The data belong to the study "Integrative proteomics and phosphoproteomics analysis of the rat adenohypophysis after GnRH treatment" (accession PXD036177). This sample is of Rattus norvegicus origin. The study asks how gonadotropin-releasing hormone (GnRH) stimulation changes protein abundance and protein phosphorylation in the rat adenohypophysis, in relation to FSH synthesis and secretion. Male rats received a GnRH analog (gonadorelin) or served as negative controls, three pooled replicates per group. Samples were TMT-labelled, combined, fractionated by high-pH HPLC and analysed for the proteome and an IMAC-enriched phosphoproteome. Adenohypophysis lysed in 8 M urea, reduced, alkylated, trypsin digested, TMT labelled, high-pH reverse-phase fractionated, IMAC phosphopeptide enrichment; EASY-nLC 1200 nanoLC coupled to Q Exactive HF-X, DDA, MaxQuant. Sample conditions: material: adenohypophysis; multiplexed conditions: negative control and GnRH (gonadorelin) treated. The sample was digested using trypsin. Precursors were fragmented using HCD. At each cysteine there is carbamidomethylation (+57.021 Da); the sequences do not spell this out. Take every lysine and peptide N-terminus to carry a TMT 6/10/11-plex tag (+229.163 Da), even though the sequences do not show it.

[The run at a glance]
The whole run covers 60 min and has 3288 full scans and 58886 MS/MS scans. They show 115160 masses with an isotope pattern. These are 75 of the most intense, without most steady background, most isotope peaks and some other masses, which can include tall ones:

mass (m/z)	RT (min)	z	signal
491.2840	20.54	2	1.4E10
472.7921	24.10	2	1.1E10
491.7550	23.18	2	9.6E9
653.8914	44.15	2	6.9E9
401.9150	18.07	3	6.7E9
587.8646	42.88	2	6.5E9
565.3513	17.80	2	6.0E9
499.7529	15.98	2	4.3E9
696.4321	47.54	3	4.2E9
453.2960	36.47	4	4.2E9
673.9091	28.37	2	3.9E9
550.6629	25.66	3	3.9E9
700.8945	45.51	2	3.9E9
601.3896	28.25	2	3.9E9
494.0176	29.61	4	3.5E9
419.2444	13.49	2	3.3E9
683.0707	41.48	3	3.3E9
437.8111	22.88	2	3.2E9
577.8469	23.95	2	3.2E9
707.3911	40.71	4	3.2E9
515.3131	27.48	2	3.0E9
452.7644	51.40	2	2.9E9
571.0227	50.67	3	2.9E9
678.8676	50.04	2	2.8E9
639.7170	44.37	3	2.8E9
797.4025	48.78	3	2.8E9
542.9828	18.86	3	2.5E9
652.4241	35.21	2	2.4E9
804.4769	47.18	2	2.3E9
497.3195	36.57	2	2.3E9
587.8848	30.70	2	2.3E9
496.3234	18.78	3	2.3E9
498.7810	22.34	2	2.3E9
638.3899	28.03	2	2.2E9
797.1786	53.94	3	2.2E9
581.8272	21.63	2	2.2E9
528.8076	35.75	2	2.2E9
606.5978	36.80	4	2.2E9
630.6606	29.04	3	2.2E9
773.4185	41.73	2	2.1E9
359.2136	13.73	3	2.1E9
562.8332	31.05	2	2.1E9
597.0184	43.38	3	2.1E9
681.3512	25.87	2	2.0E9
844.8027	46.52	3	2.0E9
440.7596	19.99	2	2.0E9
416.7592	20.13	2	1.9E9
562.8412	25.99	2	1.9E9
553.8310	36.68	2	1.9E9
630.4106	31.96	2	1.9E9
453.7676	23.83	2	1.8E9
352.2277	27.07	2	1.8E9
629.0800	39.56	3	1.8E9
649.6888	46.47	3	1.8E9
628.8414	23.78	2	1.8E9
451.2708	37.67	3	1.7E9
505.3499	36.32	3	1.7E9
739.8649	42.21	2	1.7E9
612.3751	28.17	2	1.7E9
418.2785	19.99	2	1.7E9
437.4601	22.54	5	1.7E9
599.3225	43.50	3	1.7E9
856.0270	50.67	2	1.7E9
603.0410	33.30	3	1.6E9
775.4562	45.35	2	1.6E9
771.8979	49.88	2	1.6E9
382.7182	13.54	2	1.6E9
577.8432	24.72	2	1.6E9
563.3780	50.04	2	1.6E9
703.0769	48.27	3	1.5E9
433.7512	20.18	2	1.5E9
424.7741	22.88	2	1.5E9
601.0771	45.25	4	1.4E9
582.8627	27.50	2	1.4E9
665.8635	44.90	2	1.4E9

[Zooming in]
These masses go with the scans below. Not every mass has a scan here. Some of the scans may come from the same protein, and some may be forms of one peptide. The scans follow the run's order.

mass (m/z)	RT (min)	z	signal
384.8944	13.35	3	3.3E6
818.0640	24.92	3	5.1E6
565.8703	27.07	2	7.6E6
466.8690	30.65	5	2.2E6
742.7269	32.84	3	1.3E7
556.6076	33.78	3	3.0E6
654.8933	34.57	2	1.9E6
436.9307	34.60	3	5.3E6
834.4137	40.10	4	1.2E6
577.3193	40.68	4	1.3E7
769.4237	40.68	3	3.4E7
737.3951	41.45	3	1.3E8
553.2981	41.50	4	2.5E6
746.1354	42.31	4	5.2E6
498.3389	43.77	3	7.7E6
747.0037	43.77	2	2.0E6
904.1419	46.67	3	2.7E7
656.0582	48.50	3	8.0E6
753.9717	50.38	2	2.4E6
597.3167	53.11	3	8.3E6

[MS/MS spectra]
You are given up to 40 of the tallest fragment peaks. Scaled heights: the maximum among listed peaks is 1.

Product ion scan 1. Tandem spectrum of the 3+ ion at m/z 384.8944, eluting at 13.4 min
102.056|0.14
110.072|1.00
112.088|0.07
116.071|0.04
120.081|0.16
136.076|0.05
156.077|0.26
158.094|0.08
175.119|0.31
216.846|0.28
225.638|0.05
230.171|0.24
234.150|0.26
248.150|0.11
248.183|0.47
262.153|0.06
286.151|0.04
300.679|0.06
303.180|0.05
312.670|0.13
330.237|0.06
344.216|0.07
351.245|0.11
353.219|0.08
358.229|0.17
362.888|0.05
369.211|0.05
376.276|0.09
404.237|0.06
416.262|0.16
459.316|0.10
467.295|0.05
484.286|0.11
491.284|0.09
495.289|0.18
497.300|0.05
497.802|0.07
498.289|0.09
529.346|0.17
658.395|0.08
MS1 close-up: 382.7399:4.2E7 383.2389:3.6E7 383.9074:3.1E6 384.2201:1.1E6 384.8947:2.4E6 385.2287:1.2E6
Sequences that fit: {"QHELLQR": "very high, 99%"}
Matched peaks:
102.056	Imm-E
110.072	Imm-H
112.088	Imm-R-NH3
158.094	y1-NH3
175.119	y1
230.171	cleaved tag
248.150	b2++
286.151	y2-NH3
303.180	y2
312.670	b3++
330.237	a1
358.229	b1
369.211	b4++
416.262	y3
467.295	a2
495.289	b2
529.346	y4
658.395	y5

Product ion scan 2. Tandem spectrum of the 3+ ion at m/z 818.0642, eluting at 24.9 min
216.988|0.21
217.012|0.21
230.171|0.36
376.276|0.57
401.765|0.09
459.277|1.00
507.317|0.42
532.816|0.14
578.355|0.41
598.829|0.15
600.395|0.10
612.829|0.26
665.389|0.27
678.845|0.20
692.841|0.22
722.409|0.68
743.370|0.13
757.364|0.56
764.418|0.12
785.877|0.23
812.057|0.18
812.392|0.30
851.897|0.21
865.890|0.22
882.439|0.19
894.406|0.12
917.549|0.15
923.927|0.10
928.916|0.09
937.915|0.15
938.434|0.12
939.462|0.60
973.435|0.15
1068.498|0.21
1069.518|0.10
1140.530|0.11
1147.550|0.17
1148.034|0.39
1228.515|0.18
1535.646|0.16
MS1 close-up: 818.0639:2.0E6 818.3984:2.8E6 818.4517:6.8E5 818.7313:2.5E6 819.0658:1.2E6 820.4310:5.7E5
Sequences that fit: {"KSQDFCCEGCGSAMK": "very high, 99%"}
Matched peaks:
230.171	cleaved tag
376.276	y1
401.765	b3++
459.277	b4++
507.317	y2
532.816	b5++
578.355	y3
612.829	b6++
665.389	y4
692.841	b7++
722.409	y5
757.364	b8++
785.877	b9++
812.057	parent-H2O+++
812.392	parent-NH3+++
865.890	b10++
882.439	y6
894.406	b11++
917.549	b4
928.916	b12-H2O++
937.915	b12++
939.462	y7
973.435	b13++
1068.498	y8
1535.646	y11

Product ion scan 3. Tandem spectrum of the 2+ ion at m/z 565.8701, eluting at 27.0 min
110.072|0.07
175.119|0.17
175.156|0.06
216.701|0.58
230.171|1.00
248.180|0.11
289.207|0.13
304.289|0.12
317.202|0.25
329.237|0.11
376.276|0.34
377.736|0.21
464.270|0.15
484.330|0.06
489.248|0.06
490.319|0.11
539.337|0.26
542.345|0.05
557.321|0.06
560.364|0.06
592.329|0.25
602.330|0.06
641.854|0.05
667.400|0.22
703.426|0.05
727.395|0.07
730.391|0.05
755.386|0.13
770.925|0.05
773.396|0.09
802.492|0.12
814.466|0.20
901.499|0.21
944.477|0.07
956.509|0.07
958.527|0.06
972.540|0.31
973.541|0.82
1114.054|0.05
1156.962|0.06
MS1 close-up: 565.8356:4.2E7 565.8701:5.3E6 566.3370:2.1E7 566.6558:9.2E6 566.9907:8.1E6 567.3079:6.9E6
Sequences that fit: {"VVNVGGK": "high, 90%"}
Matched peaks:
230.171	cleaved tag
329.237	b1
376.276	y1
490.319	y3
542.345	b3
703.426	y5
802.492	y6

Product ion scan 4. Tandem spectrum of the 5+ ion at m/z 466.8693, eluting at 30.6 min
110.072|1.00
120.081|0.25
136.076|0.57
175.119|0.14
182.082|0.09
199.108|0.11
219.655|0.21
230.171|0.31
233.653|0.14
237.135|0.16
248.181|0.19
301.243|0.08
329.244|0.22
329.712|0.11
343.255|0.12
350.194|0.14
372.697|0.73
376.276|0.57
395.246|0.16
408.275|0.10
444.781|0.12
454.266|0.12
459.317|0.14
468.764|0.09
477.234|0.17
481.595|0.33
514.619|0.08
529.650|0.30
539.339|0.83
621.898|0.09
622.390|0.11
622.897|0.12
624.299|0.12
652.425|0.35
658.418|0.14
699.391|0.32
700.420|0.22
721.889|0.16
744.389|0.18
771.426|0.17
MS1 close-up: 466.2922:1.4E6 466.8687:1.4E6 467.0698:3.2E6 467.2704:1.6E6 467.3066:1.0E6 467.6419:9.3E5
Sequences that fit: {"VHYDPEKDVHIYK": "very high, 99%"}
Matched peaks:
110.072	Imm-H
136.076	Imm-Y
230.171	cleaved tag
233.653	b2++
237.135	int. VH
301.243	a1
372.697	b4++
376.276	y1
395.246	y4++
444.781	y5++
481.595	b8+++
514.619	b9+++
529.650	y9+++
539.339	y2
652.425	y3
699.391	int. DPEK
721.889	b8++
744.389	b4
771.426	b9++

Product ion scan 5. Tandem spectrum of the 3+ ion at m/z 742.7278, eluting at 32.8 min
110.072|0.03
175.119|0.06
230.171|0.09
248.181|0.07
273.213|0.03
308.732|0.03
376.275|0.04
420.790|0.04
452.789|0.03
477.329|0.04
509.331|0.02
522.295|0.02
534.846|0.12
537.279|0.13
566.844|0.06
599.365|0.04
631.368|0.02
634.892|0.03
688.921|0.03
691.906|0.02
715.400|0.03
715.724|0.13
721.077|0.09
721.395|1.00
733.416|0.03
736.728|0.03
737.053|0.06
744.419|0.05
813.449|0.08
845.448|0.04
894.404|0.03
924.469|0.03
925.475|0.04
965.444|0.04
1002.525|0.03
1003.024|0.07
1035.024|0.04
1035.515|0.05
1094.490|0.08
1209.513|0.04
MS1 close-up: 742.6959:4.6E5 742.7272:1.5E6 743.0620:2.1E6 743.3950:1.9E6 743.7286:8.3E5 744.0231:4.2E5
Sequences that fit: {"M[+15.9949]KGLIDEANQDFTNR": "very high, 99%"}
Matched peaks:
175.119	y1
230.171	cleaved tag
452.789	b4++
509.331	b5++
537.279	y4
566.844	b6++
631.368	b7++
721.395	parent-CH4SO+++
736.728	parent-H2O+++
737.053	parent-NH3+++
845.448	b11++
894.404	y7
965.444	y8
1094.490	y9
1209.513	y10

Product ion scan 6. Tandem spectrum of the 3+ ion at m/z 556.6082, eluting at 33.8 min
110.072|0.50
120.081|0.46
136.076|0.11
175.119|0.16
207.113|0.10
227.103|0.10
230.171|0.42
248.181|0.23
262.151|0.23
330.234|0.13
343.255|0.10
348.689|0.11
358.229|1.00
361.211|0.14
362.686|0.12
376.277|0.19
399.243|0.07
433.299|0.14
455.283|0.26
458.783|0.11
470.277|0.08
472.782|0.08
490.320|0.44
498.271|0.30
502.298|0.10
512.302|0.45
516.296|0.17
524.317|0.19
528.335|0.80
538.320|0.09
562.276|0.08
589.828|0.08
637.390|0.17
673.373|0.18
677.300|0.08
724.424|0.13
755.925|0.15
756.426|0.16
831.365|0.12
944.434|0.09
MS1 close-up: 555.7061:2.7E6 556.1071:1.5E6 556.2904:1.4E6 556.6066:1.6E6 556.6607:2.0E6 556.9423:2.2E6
Sequences that fit: {"MHPELGSFYDSR": "very high, 99%"}
Matched peaks:
110.072	Imm-H
120.081	Imm-F
136.076	Imm-Y
175.119	y1
230.171	cleaved tag
262.151	y2
361.211	b1
362.686	b4++
470.277	a2
498.271	b2
831.365	y7

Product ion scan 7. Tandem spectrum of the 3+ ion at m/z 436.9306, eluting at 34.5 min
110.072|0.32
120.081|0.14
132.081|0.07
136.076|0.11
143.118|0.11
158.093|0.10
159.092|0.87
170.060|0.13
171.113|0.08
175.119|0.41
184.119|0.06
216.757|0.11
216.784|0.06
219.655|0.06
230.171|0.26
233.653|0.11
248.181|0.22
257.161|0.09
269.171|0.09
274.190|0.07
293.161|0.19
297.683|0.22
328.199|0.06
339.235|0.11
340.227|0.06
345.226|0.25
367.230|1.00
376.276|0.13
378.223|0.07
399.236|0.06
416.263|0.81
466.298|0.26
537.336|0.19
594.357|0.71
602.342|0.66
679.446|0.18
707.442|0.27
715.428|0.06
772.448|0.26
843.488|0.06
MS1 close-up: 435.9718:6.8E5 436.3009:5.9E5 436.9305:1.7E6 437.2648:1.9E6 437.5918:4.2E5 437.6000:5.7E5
Sequences that fit: {"HVAGLWAAVR": "very high, 99%"}
Matched peaks:
110.072	Imm-H
143.118	int. VA-CO
158.093	y1-NH3
159.092	Imm-W
171.113	int. VA
175.119	y1
184.119	b1++
230.171	cleaved tag
233.653	b2++
257.161	y2-NH3
269.171	b3++
274.190	y2
293.161	y5-NH3++
297.683	b4++
328.199	y3-NH3
339.235	a1
345.226	y3
367.230	b1
399.236	y4-NH3
416.263	y4
466.298	b2
537.336	b3
594.357	b4
602.342	y5
679.446	a5
707.442	b5
715.428	y6
772.448	y7
843.488	y8

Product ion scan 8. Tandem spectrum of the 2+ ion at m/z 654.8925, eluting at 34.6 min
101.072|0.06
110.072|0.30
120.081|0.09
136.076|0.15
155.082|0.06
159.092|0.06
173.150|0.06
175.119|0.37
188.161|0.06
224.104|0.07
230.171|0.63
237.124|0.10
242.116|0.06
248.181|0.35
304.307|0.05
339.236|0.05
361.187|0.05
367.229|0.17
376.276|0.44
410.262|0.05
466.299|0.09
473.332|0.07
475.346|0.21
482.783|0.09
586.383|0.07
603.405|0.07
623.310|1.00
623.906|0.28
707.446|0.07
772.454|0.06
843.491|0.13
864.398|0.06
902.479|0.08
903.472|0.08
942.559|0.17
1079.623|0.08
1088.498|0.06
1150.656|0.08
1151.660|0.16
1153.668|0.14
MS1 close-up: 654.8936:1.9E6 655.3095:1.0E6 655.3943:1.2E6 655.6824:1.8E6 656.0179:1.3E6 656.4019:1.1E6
The same neutral mass as scan 7, in a different charge state and at about the same time. Shared peaks include that scan's b1, b2, b5, y1, y7 and y8.
Sequences that fit: {"HVAGLWAAVR": "very high, 99%"}
Matched peaks:
110.072	Imm-H
159.092	Imm-W
175.119	y1
230.171	cleaved tag
339.236	a1
367.229	b1
466.299	b2
482.783	b7++
707.446	b5
772.454	y7
843.491	y8
942.559	y9

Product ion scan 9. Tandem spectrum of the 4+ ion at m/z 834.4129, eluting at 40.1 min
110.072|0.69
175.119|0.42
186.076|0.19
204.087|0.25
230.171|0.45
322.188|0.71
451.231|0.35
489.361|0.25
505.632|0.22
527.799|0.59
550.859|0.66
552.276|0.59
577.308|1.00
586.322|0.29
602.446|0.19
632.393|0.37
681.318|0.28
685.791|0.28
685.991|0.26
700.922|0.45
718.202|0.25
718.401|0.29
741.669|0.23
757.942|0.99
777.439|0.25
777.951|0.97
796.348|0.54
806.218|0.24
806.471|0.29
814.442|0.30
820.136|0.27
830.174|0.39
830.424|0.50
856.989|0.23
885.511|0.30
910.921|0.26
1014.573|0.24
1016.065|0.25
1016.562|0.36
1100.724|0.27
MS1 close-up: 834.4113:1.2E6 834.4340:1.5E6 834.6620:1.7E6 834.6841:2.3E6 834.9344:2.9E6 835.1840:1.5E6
Sequences that fit: {"LTGVAVDEVHCCSQWGHDFRPDYK": "low, 60%"}
Matched peaks:
110.072	Imm-H
230.171	cleaved tag
527.799	y6++
830.424	y11-H2O++
885.511	b7
1014.573	b8

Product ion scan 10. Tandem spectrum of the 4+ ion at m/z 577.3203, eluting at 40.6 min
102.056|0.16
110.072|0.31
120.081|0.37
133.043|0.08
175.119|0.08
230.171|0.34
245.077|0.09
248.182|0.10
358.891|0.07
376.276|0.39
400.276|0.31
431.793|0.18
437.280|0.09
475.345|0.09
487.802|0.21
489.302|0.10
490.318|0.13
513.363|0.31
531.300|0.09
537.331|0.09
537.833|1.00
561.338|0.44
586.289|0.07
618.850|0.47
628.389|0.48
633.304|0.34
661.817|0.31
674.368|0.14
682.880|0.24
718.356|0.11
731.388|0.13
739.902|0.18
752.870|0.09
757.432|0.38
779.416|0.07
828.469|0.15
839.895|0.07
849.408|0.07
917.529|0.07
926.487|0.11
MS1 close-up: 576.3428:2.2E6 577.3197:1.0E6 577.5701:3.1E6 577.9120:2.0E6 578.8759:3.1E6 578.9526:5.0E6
Sequences that fit: {"GLIDEANQDFTNRINK": "very high, 99%"}
Matched peaks:
102.056	Imm-E
120.081	Imm-F
230.171	cleaved tag
245.077	int. DE
376.276	y1
400.276	b2
437.280	y5++
487.802	y6++
490.318	y2
513.363	b3
561.338	y7++
618.850	y8++
628.389	b4
674.368	y9-NH3++
682.880	y9++
731.388	y10-NH3++
739.902	y10++
757.432	b5
828.469	b6

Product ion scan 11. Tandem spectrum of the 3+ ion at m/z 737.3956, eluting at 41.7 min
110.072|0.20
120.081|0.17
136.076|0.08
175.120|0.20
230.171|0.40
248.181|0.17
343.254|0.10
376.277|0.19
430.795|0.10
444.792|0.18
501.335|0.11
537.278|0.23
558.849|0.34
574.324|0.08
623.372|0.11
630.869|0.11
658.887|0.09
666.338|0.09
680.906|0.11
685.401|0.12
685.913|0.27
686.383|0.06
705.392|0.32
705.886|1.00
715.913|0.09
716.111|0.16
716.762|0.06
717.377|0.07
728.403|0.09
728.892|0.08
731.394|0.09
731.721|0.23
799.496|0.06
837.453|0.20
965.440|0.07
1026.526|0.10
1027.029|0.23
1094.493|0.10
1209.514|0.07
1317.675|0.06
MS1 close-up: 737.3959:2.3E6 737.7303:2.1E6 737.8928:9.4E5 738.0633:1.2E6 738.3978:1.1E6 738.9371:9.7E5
Compared with scan 5, this peptide measures about 16.00 Da lighter. The peaks in common include scan 5's y1, y4, y8, y9 and y10. Moved by the same mass, divided by the ion's charge: scan 5's b4++ to 444.792, b5++ to 501.335, b6++ to 558.849, b7++ to 623.372, b11++ to 837.453.
Sequences that fit: {"MKGLIDEANQDFTNR": "very high, 99%"}
Matched peaks:
120.081	Imm-F
175.120	y1
230.171	cleaved tag
444.792	b4++
501.335	b5++
537.278	y4
558.849	b6++
623.372	b7++
658.887	b8++
715.913	b9++
731.394	parent-H2O+++
731.721	parent-NH3+++
837.453	b11++
965.440	y8
1094.493	y9
1209.514	y10

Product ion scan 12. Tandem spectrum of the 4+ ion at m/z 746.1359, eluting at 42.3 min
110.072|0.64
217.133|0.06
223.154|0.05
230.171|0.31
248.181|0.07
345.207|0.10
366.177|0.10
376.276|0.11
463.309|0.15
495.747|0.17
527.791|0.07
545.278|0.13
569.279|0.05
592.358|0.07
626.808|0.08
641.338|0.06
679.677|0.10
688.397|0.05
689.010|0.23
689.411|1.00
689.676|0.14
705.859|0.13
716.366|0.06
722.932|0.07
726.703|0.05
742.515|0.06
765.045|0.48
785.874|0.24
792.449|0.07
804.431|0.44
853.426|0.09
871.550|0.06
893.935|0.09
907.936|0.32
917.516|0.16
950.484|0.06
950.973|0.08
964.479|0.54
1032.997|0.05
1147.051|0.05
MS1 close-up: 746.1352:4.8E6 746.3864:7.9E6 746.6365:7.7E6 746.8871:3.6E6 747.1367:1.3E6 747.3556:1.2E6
Sequences that fit: {"FGECSNKECPFLHIDPESK": "very high, 99%"}
Matched peaks:
110.072	Imm-H
223.154	y2-H2O++
230.171	cleaved tag
345.207	y4++
366.177	int. HID
376.276	y1
463.309	y2
527.791	y7++
641.338	b7++
689.010	b13+++
689.411	y4
705.859	b8++
726.703	b14+++
765.045	b15+++
785.874	b9++
804.431	y5
907.936	b11++
917.516	y6
964.479	b12++

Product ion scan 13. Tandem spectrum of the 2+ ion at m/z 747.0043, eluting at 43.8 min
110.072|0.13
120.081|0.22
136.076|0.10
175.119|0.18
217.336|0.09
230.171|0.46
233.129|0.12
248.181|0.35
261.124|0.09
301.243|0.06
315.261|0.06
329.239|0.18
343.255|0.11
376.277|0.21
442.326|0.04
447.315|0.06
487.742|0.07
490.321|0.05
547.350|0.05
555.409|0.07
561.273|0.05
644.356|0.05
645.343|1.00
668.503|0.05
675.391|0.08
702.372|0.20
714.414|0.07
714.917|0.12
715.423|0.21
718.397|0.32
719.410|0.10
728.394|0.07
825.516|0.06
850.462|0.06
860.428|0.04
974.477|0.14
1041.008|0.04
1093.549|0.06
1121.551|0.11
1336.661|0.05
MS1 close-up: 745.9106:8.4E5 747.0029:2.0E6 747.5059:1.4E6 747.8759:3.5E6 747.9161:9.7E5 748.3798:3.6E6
Sequences that fit: {"VLLLHQLAK": "very high, 99%"}
Matched peaks:
110.072	Imm-H
230.171	cleaved tag
301.243	a1
329.239	b1
376.277	y1
442.326	b2
447.315	y2
555.409	b3
668.503	b4
825.516	y5

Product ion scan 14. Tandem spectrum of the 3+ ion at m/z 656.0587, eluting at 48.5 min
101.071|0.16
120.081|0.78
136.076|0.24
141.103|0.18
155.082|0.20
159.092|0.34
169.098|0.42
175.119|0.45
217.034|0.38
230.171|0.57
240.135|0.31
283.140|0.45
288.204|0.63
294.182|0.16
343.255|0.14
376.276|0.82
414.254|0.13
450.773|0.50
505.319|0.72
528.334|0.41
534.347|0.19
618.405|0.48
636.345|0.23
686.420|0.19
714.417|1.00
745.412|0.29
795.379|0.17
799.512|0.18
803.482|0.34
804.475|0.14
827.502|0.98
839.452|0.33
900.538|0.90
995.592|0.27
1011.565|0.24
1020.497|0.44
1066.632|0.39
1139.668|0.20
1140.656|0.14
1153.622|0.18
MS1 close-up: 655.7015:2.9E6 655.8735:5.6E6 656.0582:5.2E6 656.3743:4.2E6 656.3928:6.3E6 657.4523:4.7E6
Sequences that fit: {"LGQWLPAAPGQLEK": "very high, 99%"}
Matched peaks:
101.071	Imm-Q
141.103	int. PA-CO
155.082	int. PG
159.092	Imm-W
169.098	int. PA
230.171	cleaved tag
240.135	int. PAA
283.140	int. PGQ
343.255	b1
376.276	y1
450.773	y6++
505.319	y2
528.334	b3
618.405	y3
686.420	a4
714.417	b4
803.482	y5
827.502	b5
900.538	y6
995.592	b7
1066.632	b8
1139.668	y9

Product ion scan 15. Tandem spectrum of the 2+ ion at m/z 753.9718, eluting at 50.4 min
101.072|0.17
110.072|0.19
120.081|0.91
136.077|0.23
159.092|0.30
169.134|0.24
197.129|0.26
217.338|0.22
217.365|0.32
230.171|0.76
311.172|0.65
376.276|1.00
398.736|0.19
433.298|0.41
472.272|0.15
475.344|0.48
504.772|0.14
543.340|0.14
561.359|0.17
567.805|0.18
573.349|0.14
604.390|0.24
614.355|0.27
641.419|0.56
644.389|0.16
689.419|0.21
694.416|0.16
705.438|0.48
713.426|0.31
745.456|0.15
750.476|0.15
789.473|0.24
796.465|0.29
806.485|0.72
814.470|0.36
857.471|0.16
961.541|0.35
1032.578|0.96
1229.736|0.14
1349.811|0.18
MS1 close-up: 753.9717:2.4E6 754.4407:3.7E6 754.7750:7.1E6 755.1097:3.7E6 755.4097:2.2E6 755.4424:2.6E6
Sequences that fit: {"TLEAILNFK": "very high, 98%"}
Matched peaks:
120.081	Imm-F
230.171	cleaved tag
376.276	y1
573.349	b3
644.389	b4
745.456	parent-NH3++
750.476	y4

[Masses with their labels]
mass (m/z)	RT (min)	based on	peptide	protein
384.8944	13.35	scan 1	QHELLQR	Recql
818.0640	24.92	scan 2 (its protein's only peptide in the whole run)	KSQDFCCEGCGSAMK	Ube2j1 (rests on one peptide)
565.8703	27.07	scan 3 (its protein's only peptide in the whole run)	VVNVGGK	Rab4b (rests on one peptide)
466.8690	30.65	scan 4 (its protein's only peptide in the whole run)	VHYDPEKDVHIYK	Mettl21a (rests on one peptide)
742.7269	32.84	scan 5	M[+15.9949]KGLIDEANQDFTNR	Fga
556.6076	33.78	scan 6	MHPELGSFYDSR	Fga
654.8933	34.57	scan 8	HVAGLWAAVR	Emilin1
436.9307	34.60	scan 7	HVAGLWAAVR	Emilin1
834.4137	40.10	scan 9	LTGVAVDEVHCCSQWGHDFRPDYK (uncertain)	Recql, if the peptide is right
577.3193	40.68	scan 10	GLIDEANQDFTNRINK	Fga
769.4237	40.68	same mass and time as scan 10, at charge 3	GLIDEANQDFTNRINK	Fga
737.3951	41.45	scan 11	MKGLIDEANQDFTNR	Fga
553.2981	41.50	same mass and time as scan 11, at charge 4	MKGLIDEANQDFTNR	Fga
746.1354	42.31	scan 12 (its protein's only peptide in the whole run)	FGECSNKECPFLHIDPESK	Cpsf4 (rests on one peptide)
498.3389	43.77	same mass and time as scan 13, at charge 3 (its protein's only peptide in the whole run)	VLLLHQLAK	B3glct (rests on one peptide)
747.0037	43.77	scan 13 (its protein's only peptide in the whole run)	VLLLHQLAK	B3glct (rests on one peptide)
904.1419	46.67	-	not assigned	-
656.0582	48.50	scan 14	LGQWLPAAPGQLEK	Emilin1
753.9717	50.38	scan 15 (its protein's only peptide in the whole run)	TLEAILNFK	Trappc9 (rests on one peptide)
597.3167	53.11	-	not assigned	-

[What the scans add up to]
- Scans 5, 6, 10 and 11: 3 peptides of Fibrinogen alpha chain (Fga, P06399). These scans cover residues 71-88 and 456-467 of its 782 residues.
- Scans 7, 8 and 14: 2 peptides of Elastin microfibril interfacer 1 (Emilin1, A0A8I6AGS7). These scans cover residues 483-496 and 802-811 of its 1064 residues.